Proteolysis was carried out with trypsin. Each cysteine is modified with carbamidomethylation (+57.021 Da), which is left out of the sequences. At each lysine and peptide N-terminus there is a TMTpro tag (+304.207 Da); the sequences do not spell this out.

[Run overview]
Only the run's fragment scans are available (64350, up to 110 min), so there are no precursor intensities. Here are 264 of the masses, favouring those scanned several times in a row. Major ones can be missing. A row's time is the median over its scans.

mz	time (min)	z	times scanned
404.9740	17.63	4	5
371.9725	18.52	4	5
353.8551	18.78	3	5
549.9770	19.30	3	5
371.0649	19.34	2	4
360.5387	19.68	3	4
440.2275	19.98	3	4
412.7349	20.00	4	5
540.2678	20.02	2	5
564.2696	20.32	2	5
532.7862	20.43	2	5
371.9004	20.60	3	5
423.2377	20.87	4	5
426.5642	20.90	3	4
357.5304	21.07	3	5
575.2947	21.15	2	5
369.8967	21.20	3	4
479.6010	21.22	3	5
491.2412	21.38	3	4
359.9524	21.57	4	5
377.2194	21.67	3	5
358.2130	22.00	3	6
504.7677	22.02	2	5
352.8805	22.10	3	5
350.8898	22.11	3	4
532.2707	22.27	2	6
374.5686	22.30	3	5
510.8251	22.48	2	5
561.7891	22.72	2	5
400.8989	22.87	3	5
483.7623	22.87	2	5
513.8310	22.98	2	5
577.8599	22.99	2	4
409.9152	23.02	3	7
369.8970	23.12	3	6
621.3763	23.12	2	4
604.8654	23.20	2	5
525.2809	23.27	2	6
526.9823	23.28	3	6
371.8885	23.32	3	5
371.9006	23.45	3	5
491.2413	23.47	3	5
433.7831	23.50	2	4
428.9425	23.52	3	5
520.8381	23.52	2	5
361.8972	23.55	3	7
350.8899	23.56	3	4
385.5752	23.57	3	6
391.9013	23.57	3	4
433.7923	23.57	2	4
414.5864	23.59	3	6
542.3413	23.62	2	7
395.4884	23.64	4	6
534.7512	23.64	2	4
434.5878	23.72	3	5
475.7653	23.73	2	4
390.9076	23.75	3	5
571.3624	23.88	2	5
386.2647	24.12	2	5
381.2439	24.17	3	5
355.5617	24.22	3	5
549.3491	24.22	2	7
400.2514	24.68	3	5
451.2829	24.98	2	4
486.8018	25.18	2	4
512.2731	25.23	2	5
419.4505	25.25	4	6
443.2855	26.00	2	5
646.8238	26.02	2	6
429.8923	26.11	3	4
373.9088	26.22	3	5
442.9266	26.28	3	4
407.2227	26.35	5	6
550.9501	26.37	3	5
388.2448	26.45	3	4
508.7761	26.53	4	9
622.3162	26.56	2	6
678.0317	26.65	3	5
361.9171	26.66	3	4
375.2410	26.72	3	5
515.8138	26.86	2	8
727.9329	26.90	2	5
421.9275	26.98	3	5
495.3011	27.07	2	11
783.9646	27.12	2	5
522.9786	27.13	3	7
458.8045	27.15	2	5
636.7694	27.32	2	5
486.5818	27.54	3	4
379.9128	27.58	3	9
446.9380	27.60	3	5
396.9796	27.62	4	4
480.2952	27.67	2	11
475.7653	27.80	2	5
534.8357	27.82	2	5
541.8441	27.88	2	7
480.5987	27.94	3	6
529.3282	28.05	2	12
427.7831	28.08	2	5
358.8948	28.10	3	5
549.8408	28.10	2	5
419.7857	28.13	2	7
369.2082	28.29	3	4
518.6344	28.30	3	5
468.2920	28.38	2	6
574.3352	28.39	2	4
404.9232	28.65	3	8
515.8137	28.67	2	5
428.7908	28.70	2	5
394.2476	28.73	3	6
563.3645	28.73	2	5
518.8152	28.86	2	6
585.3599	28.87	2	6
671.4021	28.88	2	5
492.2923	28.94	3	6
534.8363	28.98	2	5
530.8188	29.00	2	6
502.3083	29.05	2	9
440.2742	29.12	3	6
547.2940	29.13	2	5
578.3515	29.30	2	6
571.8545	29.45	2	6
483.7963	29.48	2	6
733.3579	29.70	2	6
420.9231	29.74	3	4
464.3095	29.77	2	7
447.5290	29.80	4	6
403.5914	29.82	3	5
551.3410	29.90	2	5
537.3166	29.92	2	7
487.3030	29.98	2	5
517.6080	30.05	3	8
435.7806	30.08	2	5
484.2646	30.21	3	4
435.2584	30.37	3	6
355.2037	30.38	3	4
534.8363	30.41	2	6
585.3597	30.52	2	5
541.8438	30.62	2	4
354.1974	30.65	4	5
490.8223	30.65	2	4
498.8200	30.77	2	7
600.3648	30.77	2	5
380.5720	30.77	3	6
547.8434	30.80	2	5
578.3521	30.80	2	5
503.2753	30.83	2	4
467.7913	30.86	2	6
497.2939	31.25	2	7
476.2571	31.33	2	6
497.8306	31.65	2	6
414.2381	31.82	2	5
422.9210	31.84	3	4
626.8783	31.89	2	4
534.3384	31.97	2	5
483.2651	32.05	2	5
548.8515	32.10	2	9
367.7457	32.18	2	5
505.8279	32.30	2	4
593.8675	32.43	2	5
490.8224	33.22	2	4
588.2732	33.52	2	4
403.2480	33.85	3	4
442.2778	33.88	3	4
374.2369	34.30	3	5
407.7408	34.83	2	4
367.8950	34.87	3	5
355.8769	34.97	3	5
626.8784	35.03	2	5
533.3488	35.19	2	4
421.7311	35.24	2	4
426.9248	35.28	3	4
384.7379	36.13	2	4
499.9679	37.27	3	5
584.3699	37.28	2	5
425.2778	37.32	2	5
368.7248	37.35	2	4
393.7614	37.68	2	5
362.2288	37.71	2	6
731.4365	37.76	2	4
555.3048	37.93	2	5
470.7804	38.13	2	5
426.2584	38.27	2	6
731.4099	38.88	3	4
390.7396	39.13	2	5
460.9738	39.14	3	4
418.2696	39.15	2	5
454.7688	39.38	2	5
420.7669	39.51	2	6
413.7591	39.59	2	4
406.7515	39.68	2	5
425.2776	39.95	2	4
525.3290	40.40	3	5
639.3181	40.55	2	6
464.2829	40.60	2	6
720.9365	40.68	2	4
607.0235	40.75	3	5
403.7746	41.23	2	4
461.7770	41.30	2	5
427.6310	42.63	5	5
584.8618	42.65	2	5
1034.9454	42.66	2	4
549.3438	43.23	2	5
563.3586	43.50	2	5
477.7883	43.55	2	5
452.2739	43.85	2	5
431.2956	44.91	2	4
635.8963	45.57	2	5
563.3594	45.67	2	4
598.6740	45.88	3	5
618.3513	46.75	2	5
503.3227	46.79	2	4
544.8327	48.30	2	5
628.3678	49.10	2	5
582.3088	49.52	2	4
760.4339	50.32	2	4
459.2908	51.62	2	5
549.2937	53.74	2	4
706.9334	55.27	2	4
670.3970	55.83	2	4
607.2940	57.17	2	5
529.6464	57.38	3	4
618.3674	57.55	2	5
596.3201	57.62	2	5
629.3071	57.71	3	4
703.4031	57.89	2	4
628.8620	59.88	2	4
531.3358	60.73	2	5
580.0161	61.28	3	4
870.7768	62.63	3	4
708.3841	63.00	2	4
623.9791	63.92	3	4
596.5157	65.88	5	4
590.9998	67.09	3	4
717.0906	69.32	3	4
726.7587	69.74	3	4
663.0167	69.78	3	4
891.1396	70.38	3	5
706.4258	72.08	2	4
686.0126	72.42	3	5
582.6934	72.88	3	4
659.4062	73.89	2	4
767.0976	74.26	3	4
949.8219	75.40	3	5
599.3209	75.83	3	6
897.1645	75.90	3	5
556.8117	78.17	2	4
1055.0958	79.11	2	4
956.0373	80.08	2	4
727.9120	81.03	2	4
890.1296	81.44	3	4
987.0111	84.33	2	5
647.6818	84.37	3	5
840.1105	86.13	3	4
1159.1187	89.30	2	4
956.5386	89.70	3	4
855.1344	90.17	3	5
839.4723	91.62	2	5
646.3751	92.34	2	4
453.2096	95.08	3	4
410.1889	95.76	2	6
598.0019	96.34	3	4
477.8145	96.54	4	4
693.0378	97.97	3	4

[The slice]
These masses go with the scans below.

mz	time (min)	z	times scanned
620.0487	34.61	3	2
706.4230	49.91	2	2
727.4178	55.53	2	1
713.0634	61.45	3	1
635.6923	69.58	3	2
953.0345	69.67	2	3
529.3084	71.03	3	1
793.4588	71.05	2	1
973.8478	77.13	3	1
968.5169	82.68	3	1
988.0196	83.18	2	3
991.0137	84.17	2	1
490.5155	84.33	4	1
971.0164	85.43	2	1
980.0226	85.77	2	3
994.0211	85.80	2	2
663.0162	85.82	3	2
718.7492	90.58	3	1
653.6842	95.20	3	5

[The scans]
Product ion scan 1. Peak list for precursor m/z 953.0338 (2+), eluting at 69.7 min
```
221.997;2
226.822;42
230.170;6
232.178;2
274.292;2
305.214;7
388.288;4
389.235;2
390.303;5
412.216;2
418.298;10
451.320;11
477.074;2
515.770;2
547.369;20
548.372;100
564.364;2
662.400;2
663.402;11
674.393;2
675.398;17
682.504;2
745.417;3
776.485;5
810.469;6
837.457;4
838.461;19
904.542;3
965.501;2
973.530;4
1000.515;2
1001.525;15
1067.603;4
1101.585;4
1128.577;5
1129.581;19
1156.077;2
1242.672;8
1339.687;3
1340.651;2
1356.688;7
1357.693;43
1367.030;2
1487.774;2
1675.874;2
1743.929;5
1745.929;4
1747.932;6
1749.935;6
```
Ions assigned:
y1 +K	451.320
y2 +P	548.372
y3 +D	663.402
y4 +I	776.485
y5 +Q	904.542
y6 +Y	1067.603
y9 +EQY	1487.774
b1 +L	418.298
b3 +EQ	675.398
b4 +Y	838.461
b5 +Y	1001.525
b6 +Q	1129.581
b7 +I	1242.672
b8 +D	1357.693
b8-H2O	1339.687
a1	390.303
a4	810.469
a5	973.530
a6	1101.585
intact tag	305.214
Proposed peptides:
#1 LEQYYQIDPK | confident, 99%

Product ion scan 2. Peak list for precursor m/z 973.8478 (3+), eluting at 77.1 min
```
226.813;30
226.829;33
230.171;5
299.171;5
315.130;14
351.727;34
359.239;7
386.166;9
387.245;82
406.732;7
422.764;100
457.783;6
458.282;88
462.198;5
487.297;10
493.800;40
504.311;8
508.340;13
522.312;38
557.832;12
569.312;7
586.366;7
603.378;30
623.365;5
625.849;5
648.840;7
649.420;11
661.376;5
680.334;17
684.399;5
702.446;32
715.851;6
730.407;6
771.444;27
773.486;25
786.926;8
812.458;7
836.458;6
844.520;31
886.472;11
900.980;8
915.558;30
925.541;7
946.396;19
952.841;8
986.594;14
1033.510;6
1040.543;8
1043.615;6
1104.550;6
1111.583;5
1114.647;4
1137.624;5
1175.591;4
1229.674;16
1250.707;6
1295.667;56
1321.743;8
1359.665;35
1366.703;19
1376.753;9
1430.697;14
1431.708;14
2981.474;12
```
Ions assigned:
y3 +AIR	359.239
y4 +Q	487.297
y5 +V	586.366
y7 +GQ	771.444
y8 +D	886.472
y9 +M[+15.9949]	1033.510
y10 +A	1104.550
y11 +A	1175.591
y13 +PS	1359.665
y13++	680.334
y14 +A	1430.697
y14++	715.851
b2 +QA	504.311
b3 +V	603.378
b4 +V	702.446
b5 +A	773.486
b6 +A	844.520
b7 +A	915.558
b8 +A	986.594
b9 +G	1043.615
b10 +A	1114.647
b11 +D	1229.674
b12 +F	1376.753
y10-CH4SO	1040.543
y11-CH4SO	1111.583
y13-CH4SO	1295.667
y14-CH4SO	1366.703
internal-VQA	299.171
internal-AGAD	315.130
y14 M+1	1431.708
Proposed peptides:
#1 QAVVAAAAGADFIAPSAAM[+15.9949]DGQVQAIR | confident, 98%

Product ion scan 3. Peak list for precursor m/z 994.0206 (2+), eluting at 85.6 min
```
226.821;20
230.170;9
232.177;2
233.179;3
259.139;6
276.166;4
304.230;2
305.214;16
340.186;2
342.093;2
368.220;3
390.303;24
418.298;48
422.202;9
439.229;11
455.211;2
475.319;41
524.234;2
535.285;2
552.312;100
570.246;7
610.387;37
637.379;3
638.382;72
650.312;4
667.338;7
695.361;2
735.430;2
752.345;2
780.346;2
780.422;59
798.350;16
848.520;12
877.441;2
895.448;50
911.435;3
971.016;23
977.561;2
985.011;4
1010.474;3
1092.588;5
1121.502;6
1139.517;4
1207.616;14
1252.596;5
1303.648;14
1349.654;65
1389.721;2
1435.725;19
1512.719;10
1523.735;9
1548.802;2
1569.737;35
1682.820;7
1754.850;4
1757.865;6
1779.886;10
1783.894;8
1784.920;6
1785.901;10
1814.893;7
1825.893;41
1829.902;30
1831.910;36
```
Ions assigned:
y2 +TR	276.166
y3 +Y	439.229
y4 +I	552.312
y5 +D	667.338
y6 +L	780.422
y7 +D	895.448
y8 +D	1010.474
y9 +T[+27.9949]	1139.517
y10 +I	1252.596
y11 +P	1349.654
y12 +Y	1512.719
y13 +G	1569.737
b1 +L	418.298
b2 +G	475.319
b3 +Y	638.382
b4 +P	735.430
b5 +I	848.520
b6 +T[+27.9949]	977.561
b7 +D	1092.588
b8 +D	1207.616
b10 +LD	1435.725
b11 +I	1548.802
y2-NH3	259.139
y3-NH3	422.202
y4-NH3	535.285
y5-NH3	650.312
y7-H2O	877.441
y9-H2O	1121.502
a1	390.303
a3	610.387
p-H2O++	985.011
internal-PIT[+27.9949]	340.186
internal-PIT[+27.9949]D	455.211
intact tag	305.214
Proposed peptides:
#1 LGYPIT[+27.9949]DDLDIYTR | probable, 90%

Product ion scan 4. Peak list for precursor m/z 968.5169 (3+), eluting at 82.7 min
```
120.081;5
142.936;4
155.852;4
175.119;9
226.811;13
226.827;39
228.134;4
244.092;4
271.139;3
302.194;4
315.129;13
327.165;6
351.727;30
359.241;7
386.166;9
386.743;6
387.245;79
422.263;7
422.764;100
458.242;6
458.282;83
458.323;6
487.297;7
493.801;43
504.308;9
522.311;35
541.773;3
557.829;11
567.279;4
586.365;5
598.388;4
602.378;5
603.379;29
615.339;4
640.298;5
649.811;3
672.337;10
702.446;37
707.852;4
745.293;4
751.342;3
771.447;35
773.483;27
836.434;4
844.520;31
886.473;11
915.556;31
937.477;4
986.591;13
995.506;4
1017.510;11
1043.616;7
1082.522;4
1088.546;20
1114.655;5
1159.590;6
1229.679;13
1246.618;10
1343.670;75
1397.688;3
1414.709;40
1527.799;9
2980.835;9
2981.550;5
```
Relative to scan 2, this peptide measures about 15.99 Da lighter. Recurring here: that scan's b9, b10, b11, y3, y4, y5, y7 and y8. Shifted by that mass, divided by the ion's charge: scan 2's y9 to 1017.510, y10 to 1088.546, y11 to 1159.590, y13 to 1343.670, y13++ to 672.337.
Ions assigned:
y1 +R	175.119
y3 +AI	359.241
y4 +Q	487.297
y5 +V	586.365
y7 +GQ	771.447
y8 +D	886.473
y9 +M	1017.510
y10 +A	1088.546
y11 +A	1159.590
y12 +S	1246.618
y13 +P	1343.670
y13++	672.337
y14 +A	1414.709
y14++	707.852
y15 +I	1527.799
b2 +QA	504.308
b3 +V	603.379
b4 +V	702.446
b5 +A	773.483
b6 +A	844.520
b7 +A	915.556
b8 +A	986.591
b9 +G	1043.616
b10 +A	1114.655
b11 +D	1229.679
y14-NH3	1397.688
internal-QV	228.134
internal-GAD	244.092
internal-AAAG	271.139
internal-AGAD	315.129
internal-APSA	327.165
immonium F	120.081
Proposed peptides:
#1 QAVVAAAAGADFIAPSAAMDGQVQAIR | confident, 99%

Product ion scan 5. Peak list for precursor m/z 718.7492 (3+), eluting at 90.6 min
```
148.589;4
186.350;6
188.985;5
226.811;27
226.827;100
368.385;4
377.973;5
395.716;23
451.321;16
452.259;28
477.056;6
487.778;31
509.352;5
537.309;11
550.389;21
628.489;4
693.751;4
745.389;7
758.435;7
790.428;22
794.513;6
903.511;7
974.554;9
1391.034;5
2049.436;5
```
Ions assigned:
y1 +K	451.321
y2 +V	550.389
y4 +MI	794.513
b5	790.428
b6 +L	903.511
b7 +A	974.554
Proposed peptides:
#1 DVAEALAVSEAMIVK | probable, 90%

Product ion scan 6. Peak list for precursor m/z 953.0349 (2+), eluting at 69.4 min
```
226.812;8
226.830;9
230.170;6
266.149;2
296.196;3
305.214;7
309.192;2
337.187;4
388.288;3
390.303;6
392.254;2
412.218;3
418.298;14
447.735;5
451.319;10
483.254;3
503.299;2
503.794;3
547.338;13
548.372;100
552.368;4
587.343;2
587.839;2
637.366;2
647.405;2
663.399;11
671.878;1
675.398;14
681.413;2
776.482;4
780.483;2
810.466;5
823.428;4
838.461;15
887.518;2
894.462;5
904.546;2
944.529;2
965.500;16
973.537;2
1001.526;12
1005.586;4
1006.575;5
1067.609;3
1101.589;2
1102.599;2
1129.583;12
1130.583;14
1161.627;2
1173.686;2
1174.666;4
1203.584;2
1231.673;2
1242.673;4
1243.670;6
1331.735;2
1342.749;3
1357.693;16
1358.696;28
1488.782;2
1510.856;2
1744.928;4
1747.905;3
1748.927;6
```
The same precursor as scan 1 and at about the same time. The peaks in common include that scan's b7, b8, y1, y2, y3, y4, y5 and y6.
Ions assigned:
y1 +K	451.319
y2 +P	548.372
y3 +D	663.399
y4 +I	776.482
y5 +Q	904.546
y6 +Y	1067.609
b1 +L	418.298
b2 +E	547.338
b3 +Q	675.398
b4 +Y	838.461
b5 +Y	1001.526
b6 +Q	1129.583
b7 +I	1242.673
b8 +D	1357.693
y5-NH3	887.518
a1	390.303
a3	647.405
a4	810.466
a6	1101.589
intact tag	305.214
a6 M+1	1102.599
b6 M+1	1130.583
Proposed peptides:
#1 LEQYYQIDPK | confident, 99%

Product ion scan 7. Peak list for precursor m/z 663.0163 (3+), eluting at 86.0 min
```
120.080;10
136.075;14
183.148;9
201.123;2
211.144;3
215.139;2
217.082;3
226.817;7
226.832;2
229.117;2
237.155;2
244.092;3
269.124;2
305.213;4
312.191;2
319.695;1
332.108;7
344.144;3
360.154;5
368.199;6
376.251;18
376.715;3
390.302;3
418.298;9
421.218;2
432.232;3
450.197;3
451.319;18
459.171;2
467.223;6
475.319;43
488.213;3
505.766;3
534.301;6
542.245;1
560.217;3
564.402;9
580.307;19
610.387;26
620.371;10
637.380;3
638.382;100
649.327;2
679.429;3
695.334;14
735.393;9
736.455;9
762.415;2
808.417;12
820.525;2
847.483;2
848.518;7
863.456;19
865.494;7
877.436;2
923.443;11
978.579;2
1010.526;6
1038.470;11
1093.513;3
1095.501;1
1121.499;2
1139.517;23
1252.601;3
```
Same neutral mass as scan 3, in a different charge state and at about the same time. A modification may sit on another residue here, which would move the fragments between the two sites. Recurring here: that scan's b1, b2, b3, b5, y9 and y10.
Ions assigned:
y3 +YT[+27.9949]R	467.223
y4 +I	580.307
y5 +D	695.334
y6 +L	808.417
y7 +D	923.443
y8 +D	1038.470
y9 +T	1139.517
y10 +I	1252.601
b1 +L	418.298
b2 +G	475.319
b3 +Y	638.382
b5 +PI	848.518
y3-NH3	450.197
y9-H2O	1121.499
b3-H2O	620.371
a1	390.302
a3	610.387
a5	820.525
internal-PI-CO	183.148
internal-DL-CO	201.123
internal-PI	211.144
internal-IT	215.139
internal-TD	217.082
internal-DL	229.117
internal-PIT	312.191
internal-TDD	332.108
internal-DDL	344.144
internal-DDLD	459.171
internal-PITDD	542.245
immonium Y	136.075
intact tag	305.213
Proposed peptides:
#1 LGYPITDDLDIYT[+27.9949]R | probable, 85%

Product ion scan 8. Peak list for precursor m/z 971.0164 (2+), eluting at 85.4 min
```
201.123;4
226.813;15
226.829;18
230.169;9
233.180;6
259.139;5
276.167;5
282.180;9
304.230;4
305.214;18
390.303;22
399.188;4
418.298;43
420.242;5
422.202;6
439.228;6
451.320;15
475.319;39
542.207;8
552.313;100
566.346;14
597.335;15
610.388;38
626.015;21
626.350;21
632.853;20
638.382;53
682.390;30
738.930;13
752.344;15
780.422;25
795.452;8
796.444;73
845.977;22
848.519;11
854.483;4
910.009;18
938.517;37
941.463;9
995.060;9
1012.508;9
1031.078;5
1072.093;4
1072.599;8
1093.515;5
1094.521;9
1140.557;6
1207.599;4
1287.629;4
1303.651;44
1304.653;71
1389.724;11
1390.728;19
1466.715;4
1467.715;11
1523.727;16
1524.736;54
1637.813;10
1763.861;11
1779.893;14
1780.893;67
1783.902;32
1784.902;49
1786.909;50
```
Ions assigned:
y2 +TR	276.167
y3 +Y	439.228
y4 +I	552.313
y6 +LD	780.422
y9 +TDD[-18.0106]	1093.515
y11 +PI	1303.651
y12 +Y	1466.715
y13 +G	1523.727
b1 +L	418.298
b2 +G	475.319
b3 +Y	638.382
b5 +PI	848.519
b10	1389.724
y2-NH3	259.139
y3-NH3	422.202
a1	390.303
a3	610.388
intact tag	305.214
y11 M+1	1304.653
Proposed peptides:
#1 LGYPITDD[-18.0106]LDIYTR | unlikely, 35%
#2 LGYPITD[-18.0106]DLDIYTR | unlikely, 25%
#3 LGYPIT[-18.0106]DDLDIYTR | unlikely, 25%

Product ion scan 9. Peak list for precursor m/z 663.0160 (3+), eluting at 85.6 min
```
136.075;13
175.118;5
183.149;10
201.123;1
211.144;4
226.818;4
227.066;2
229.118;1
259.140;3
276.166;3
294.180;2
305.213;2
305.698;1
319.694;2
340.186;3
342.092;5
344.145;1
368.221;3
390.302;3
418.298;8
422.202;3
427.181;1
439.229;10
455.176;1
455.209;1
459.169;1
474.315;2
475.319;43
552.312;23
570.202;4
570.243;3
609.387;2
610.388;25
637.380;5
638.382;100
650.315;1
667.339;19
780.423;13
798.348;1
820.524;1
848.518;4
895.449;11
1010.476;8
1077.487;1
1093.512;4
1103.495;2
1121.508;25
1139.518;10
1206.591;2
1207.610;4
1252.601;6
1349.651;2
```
Same neutral mass as scan 3, in a different charge state and at about the same time. Shared peaks include that scan's y4, y5, y6, y7, y8, y9, y10 and y11.
Ions assigned:
y1 +R	175.118
y2 +T	276.166
y3 +Y	439.229
y4 +I	552.312
y5 +D	667.339
y6 +L	780.423
y7 +D	895.449
y8 +D	1010.476
y9 +T[+27.9949]	1139.518
y10 +I	1252.601
y11 +P	1349.651
b1 +L	418.298
b2 +G	475.319
b3 +Y	638.382
b5 +PI	848.518
b8 +T[+27.9949]DD	1207.610
y2-NH3	259.140
y3-NH3	422.202
y5-NH3	650.315
y9-H2O	1121.508
a1	390.302
a3	610.388
a5	820.524
internal-PI-CO	183.149
internal-DL-CO	201.123
internal-PI	211.144
internal-DL	229.118
internal-PIT[+27.9949]	340.186
internal-DDL	344.145
internal-PIT[+27.9949]D	455.209
internal-DDLD	459.169
internal-PIT[+27.9949]DD	570.243
immonium Y	136.075
intact tag	305.213
Proposed peptides:
#1 LGYPIT[+27.9949]DDLDIYTR | probable, 90%

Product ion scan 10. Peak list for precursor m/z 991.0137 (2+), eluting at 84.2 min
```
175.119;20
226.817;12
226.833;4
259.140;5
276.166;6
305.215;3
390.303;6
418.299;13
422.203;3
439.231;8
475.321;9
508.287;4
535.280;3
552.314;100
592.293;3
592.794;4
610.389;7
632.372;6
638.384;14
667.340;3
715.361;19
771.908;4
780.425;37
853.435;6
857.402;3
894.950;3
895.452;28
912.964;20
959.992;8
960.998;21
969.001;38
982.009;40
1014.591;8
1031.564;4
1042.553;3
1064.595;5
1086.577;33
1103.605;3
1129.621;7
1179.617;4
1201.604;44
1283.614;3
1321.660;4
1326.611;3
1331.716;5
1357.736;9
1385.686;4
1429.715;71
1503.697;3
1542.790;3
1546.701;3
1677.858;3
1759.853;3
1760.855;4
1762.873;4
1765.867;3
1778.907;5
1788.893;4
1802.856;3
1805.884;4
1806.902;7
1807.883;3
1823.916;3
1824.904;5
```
Relative to scan 9, this peptide measures about 6.01 Da lighter. Shared peaks include scan 9's b3, y1, y2, y3, y4, y5, y6 and y7. Moved by the same mass: scan 9's b8 to 1201.604.
Ions assigned:
y1 +R	175.119
y2 +T	276.166
y3 +Y	439.231
y4 +I	552.314
y5 +D	667.340
y6 +L	780.425
y7 +D	895.452
b1 +L	418.299
b2 +G	475.321
b3 +Y	638.384
b7	1086.577
b8 +D	1201.604
b10 +LD	1429.715
b11 +I	1542.790
b13 +YT	1806.902
y2-NH3	259.140
y3-NH3	422.203
y11-NH3	1326.611
y13-NH3	1546.701
b13-H2O	1788.893
a1	390.303
a3	610.389
a13	1778.907
p-H2O++	982.009
intact tag	305.215
Proposed peptides:
#1 LGYPITDDLDIYTR plus a sodium ion in place of a proton (+21.982 Da), site not determined | probable, 90%

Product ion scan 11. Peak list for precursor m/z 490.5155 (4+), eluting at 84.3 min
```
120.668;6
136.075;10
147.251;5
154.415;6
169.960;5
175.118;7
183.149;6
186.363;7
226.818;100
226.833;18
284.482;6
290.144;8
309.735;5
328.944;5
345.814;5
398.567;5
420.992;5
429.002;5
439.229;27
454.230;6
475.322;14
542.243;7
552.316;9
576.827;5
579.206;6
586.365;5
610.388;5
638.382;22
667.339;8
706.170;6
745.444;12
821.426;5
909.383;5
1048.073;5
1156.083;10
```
Relative to scan 10, the neutral mass is about 21.98 Da lighter. The peaks in common include scan 10's b2, b3, y1, y3, y4 and y5.
Ions assigned:
y1 +R	175.118
y3 +YT	439.229
y4 +I	552.316
y5 +D	667.339
b2 +LG	475.322
b3 +Y	638.382
a3	610.388
internal-PITDD	542.243
immonium Y	136.075
Proposed peptides:
#1 LGYPITDDLDIYTR | probable, 90%

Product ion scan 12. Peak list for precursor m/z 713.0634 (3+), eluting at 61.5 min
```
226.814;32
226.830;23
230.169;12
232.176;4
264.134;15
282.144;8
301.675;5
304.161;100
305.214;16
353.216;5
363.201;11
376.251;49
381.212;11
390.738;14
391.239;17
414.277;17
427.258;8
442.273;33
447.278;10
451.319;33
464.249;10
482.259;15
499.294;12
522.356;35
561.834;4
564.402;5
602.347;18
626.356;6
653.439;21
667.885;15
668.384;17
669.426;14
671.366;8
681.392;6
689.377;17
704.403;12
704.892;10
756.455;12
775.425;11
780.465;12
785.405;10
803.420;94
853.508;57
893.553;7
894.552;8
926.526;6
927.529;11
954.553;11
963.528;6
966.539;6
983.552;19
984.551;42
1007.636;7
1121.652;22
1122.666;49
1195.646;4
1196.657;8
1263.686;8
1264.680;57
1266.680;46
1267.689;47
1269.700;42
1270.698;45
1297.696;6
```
Ions assigned:
y1 +K	451.319
y2 +A	522.356
y3 +F	669.426
y4 +S	756.455
y5 +P	853.508
y5++	427.258
y6 +T	954.553
y10++	667.885
b1 +A	376.251
b3 +PE	602.347
b4 +S	689.377
b5 +N	803.420
b4-H2O	671.366
b5-H2O	785.405
a5	775.425
internal-PPS-H2O	264.134
internal-PPS	282.144
internal-PPSV	381.212
internal-PPSVT	482.259
intact tag	305.214
y10++ M+1	668.384
Proposed peptides:
#1 APESNPPSVTPSFAK | confident, 99%
Likely co-fragmented peptide: HGPLALIDER (2+, m/z 712.91): y2 304.161, b2 499.294, b5 780.465, b6 893.553, y8 926.526, y9 983.552

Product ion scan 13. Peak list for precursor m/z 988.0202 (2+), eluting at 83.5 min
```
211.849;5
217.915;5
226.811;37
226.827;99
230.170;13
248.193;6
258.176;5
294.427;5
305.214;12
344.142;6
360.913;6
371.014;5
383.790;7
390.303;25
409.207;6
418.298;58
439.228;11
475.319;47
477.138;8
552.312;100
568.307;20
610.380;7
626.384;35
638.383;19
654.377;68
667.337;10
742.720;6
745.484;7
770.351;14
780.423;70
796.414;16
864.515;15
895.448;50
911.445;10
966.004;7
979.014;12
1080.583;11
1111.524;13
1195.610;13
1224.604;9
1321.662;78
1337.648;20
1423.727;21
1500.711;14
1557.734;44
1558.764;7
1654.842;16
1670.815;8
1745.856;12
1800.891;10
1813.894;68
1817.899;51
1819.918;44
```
Compared with scan 11, this peptide measures about 15.99 Da heavier. Recurring here: scan 11's b2, b3, y3, y4 and y5.
Ions assigned:
y3 +YTR	439.228
y4 +I	552.312
y5 +D	667.337
y6 +L	780.423
y7 +D	895.448
y9 +TD	1111.524
y10 +I	1224.604
y11 +P[+15.9949]	1337.648
y12 +Y	1500.711
y13 +G	1557.734
b1 +L	418.298
b2 +G	475.319
b3 +Y	638.383
b5 +P[+15.9949]I	864.515
b7 +TD	1080.583
b8 +D	1195.610
b10 +LD	1423.727
b13 +IYT	1800.891
a1	390.303
a3	610.380
p-H2O++	979.014
internal-DDL	344.142
intact tag	305.214
Proposed peptides:
#1 LGYP[+15.9949]ITDDLDIYTR | likely, 65%

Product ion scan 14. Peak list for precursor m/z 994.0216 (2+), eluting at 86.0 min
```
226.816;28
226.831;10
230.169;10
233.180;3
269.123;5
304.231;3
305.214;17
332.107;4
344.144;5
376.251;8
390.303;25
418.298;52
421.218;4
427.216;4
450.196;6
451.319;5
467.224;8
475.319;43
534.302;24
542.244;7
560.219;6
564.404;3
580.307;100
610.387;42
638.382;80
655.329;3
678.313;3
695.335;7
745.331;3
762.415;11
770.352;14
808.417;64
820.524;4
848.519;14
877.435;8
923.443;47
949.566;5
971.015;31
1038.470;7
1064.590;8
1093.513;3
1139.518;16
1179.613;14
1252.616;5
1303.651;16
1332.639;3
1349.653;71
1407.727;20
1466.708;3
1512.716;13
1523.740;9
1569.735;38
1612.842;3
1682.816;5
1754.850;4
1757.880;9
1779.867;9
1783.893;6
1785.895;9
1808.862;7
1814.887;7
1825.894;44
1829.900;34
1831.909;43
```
Same neutral mass as scan 7, in a different charge state and at about the same time. The peaks in common include scan 7's b5, y3, y4, y5, y6, y7, y8 and y9.
Ions assigned:
y3 +YT[+27.9949]R	467.224
y4 +I	580.307
y5 +D	695.335
y6 +L	808.417
y7 +D	923.443
y8 +D	1038.470
y9 +T	1139.518
y11 +PI	1349.653
y12 +Y	1512.716
y13 +G	1569.735
b1 +L	418.298
b2 +G	475.319
b3 +Y	638.382
b5 +PI	848.519
b6 +T	949.566
b7 +D	1064.590
b8 +D	1179.613
b10 +LD	1407.727
y3-NH3	450.196
y5-NH3	678.313
y11-NH3	1332.639
a1	390.303
a3	610.387
a5	820.524
internal-TDD	332.107
internal-DDL	344.144
internal-PITD	427.216
internal-PITDD	542.244
internal-PITDDL	655.329
intact tag	305.214
Proposed peptides:
#1 LGYPITDDLDIYT[+27.9949]R | probable, 85%

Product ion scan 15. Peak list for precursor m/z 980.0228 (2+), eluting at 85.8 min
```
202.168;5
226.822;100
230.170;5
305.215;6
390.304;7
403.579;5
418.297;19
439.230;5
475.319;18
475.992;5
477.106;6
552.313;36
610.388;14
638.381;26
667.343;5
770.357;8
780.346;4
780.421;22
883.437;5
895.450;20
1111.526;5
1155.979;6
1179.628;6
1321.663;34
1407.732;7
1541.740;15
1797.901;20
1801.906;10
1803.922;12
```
The same neutral mass as scan 11, at another charge. The peaks in common include scan 11's b2, b3, y3, y4 and y5.
Ions assigned:
y3 +YTR	439.230
y4 +I	552.313
y5 +D	667.343
y6 +L	780.421
y7 +D	895.450
y9 +TD	1111.526
y11 +PI	1321.663
y13 +GY	1541.740
b1 +L	418.297
b2 +G	475.319
b3 +Y	638.381
b8	1179.628
b10 +LD	1407.732
a1	390.304
a3	610.388
intact tag	305.215
Proposed peptides:
#1 LGYPITDDLDIYTR | confident, 99%

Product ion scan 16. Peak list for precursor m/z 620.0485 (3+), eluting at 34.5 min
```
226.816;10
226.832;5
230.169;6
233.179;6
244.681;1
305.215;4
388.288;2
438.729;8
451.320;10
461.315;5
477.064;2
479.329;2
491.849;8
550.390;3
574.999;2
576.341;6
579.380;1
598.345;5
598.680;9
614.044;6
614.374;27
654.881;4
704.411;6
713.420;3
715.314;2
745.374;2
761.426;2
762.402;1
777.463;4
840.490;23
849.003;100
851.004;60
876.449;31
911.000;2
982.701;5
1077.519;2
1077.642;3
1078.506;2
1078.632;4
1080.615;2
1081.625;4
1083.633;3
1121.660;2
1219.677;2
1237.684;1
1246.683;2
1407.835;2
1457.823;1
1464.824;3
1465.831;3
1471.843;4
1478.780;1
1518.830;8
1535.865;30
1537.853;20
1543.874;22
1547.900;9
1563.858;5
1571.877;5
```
Ions assigned:
y1 +K	451.320
y2 +V	550.390
y3 +K	982.701
y3++	491.849
b1 +R	461.315
b2 +D	576.341
b4 +AN	761.426
b5 +D	876.449
b5++	438.729
b6++ +K	654.881
b7 +V	1407.835
b7++	704.411
p-H2O+++	614.044
p-NH3+++	614.374
intact tag	305.215
Proposed peptides:
#1 RDANDKVK | confident, 99%

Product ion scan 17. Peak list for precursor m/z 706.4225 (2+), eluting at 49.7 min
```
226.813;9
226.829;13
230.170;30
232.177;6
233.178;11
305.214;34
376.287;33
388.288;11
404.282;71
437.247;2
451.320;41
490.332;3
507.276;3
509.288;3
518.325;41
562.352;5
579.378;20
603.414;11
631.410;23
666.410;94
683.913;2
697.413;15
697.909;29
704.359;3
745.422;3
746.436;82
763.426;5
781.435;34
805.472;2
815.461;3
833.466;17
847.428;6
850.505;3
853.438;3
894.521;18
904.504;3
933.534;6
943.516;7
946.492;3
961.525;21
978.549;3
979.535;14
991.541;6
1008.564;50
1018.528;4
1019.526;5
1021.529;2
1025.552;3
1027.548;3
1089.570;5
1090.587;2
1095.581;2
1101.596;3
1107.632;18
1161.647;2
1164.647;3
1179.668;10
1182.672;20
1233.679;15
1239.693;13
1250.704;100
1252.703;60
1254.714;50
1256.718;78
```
Ions assigned:
y1 +K	451.320
y2 +Q	579.378
y3 +S	666.410
y4 +D	781.435
y5 +L	894.521
y6 +N	1008.564
b1 +V	404.282
b2 +N	518.325
b3 +L	631.410
b4 +D	746.436
b5 +S	833.466
b6 +Q	961.525
y2-NH3	562.352
y4-H2O	763.426
y6-NH3	991.541
b5-H2O	815.461
b6-H2O	943.516
a1	376.287
a2	490.332
a3	603.414
a5	805.472
a6	933.534
p-H2O++	697.413
p-NH3++	697.909
intact tag	305.214
Proposed peptides:
#1 VNLDSQK | confident, 99%

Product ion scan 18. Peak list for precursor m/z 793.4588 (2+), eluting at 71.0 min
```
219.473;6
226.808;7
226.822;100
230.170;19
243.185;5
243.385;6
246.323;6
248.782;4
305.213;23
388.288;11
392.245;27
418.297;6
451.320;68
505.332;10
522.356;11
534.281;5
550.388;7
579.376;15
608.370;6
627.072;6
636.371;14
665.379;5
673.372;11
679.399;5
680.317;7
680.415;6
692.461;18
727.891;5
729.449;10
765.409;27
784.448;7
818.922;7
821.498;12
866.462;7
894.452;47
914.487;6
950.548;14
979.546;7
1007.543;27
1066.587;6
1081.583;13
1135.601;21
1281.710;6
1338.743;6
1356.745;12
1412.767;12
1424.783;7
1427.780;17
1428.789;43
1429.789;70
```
Ions assigned:
y1 +K	451.320
y2 +Q	579.376
y3 +L	692.461
y4 +E	821.498
y5 +E	950.548
y6 +M	1081.583
b1 +S	392.245
b2 +L	505.332
b3 +M	636.371
b4 +E	765.409
b5 +E	894.452
b6 +L	1007.543
b7 +Q	1135.601
a3	608.370
a5	866.462
a6	979.546
p-H2O++	784.448
intact tag	305.213
Proposed peptides:
#1 SLMEELQK | confident, 99%

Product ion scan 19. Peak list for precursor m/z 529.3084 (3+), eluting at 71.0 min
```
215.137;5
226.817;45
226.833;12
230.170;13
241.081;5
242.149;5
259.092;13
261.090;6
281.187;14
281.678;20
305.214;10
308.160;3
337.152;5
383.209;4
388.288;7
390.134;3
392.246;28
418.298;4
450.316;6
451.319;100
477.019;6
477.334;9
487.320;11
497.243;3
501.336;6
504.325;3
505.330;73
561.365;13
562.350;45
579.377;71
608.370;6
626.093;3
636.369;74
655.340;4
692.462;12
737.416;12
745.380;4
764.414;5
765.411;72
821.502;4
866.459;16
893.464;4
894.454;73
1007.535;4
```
Same neutral mass as scan 18, in a different charge state and at about the same time. Shared peaks include scan 18's b3, b4, b5, b6, y1, y2, y3 and y4.
Ions assigned:
y1 +K	451.319
y2 +Q	579.377
y3 +L	692.462
y4 +E	821.502
b1 +S	392.246
b2 +L	505.330
b3 +M	636.369
b4 +E	765.411
b5 +E	894.454
b6 +L	1007.535
y2-H2O	561.365
y2-NH3	562.350
y2-NH3++	281.678
b2-H2O	487.320
a2	477.334
a3	608.370
a4	737.416
a5	866.459
internal-EE-H2O	241.081
internal-LQ	242.149
internal-EE	259.092
internal-ME	261.090
internal-MEE	390.134
intact tag	305.214
Proposed peptides:
#1 SLMEELQK | confident, 99%

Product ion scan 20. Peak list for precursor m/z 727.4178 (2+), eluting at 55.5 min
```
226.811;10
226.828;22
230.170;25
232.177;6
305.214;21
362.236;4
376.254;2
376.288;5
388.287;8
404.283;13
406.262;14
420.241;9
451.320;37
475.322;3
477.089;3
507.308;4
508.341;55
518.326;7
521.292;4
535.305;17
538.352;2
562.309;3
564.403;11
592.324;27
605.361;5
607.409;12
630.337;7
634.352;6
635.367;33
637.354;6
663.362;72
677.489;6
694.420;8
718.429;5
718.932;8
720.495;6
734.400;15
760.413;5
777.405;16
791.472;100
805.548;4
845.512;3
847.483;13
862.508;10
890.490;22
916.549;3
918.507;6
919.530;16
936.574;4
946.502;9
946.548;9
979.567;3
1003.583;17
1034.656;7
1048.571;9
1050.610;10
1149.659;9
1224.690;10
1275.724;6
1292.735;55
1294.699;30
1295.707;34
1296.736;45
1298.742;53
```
Ions assigned:
y1 +K	451.320
y2 +G	508.341
y3 +W	694.420
y4 +P	791.472
y5 +A	862.508
y6 +G	919.530
y7 +E	1048.571
b1 +T	406.262
b2 +E	535.305
b3 +G	592.324
b4 +A	663.362
b5 +P	760.413
b6 +W	946.502
a2	507.308
a4	635.367
intact tag	305.214
Proposed peptides:
#1 TEGAPWGK | confident, 99%
Likely co-fragmented peptide: VNSELVGK (2+, m/z 727.45): b2 518.326, b3 605.361, y3 607.409, y4 720.495, b4 734.400, b5 847.483, y6 936.574, b6 946.548, y7 1050.610

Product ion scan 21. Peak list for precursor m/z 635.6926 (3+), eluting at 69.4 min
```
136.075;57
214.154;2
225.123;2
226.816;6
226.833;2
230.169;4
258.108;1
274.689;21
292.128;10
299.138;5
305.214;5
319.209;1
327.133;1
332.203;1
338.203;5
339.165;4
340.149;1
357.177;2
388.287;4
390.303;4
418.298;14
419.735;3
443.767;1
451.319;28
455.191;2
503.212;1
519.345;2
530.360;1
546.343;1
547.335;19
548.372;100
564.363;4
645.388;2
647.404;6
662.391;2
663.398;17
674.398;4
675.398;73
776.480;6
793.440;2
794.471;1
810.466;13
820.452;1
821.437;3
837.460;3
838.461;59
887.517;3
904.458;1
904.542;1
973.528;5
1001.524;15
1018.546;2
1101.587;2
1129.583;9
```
Same neutral mass as scan 6, in a different charge state and at about the same time. Recurring here: scan 6's b4, b5, b6, y1, y2, y3, y4 and y5.
Ions assigned:
y1 +K	451.319
y2 +P	548.372
y2++	274.689
y3 +D	663.398
y3++	332.203
y4 +I	776.480
y5 +Q	904.542
b1 +L	418.298
b2 +E	547.335
b3 +Q	675.398
b4 +Y	838.461
b5 +Y	1001.524
b6 +Q	1129.583
y2-H2O	530.360
y3-H2O	645.388
y5-NH3	887.517
y5-H2O++	443.767
b4-H2O	820.452
b4-NH3	821.437
a1	390.303
a2	519.345
a3	647.404
a4	810.466
a5	973.528
a6	1101.587
internal-EQ	258.108
internal-QY	292.128
internal-YY-CO	299.138
internal-YY	327.133
internal-QID	357.177
internal-QYY	455.191
immonium Y	136.075
intact tag	305.214
Proposed peptides:
#1 LEQYYQIDPK | confident, 99%

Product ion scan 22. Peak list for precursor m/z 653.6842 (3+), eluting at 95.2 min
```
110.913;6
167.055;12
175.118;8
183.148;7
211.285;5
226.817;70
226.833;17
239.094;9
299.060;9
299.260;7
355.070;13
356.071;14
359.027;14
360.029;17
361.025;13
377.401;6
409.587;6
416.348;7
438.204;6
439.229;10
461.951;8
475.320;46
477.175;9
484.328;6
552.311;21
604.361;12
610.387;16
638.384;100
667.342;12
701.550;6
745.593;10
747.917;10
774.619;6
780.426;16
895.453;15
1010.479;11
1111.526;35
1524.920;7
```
Same neutral mass as scan 15, at another charge, but 9 min later. The peaks in common include scan 15's b2, b3, y3, y4, y5, y6, y7 and y9.
Ions assigned:
y1 +R	175.118
y3 +YT	439.229
y4 +I	552.311
y5 +D	667.342
y6 +L	780.426
y7 +D	895.453
y8 +D	1010.479
y9 +T	1111.526
b2 +LG	475.320
b3 +Y	638.384
a3	610.387
Proposed peptides:
#1 LGYPITDDLDIYTR | confident, 99%

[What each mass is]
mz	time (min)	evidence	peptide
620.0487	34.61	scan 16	RDANDKVK
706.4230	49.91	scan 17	VNLDSQK
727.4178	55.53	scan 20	TEGAPWGK
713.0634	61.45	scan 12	APESNPPSVTPSFAK
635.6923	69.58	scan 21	LEQYYQIDPK
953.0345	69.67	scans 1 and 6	LEQYYQIDPK
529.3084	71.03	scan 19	SLMEELQK
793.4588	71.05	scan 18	SLMEELQK
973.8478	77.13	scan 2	QAVVAAAAGADFIAPSAAM[+15.9949]DGQVQAIR
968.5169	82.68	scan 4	QAVVAAAAGADFIAPSAAMDGQVQAIR
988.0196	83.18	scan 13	LGYP[+15.9949]ITDDLDIYTR (uncertain)
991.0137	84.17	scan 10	LGYPITDDLDIYTR, carrying a sodium ion in place of a proton (+21.982 Da) at an undetermined site
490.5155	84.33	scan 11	LGYPITDDLDIYTR
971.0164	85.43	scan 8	LGYPITDD[-18.0106]LDIYTR (site uncertain)
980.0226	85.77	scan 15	LGYPITDDLDIYTR
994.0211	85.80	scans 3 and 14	LGYPIT[+27.9949]DDLDIYTR
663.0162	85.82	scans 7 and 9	LGYPIT[+27.9949]DDLDIYTR
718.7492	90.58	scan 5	DVAEALAVSEAMIVK
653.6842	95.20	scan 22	LGYPITDDLDIYTR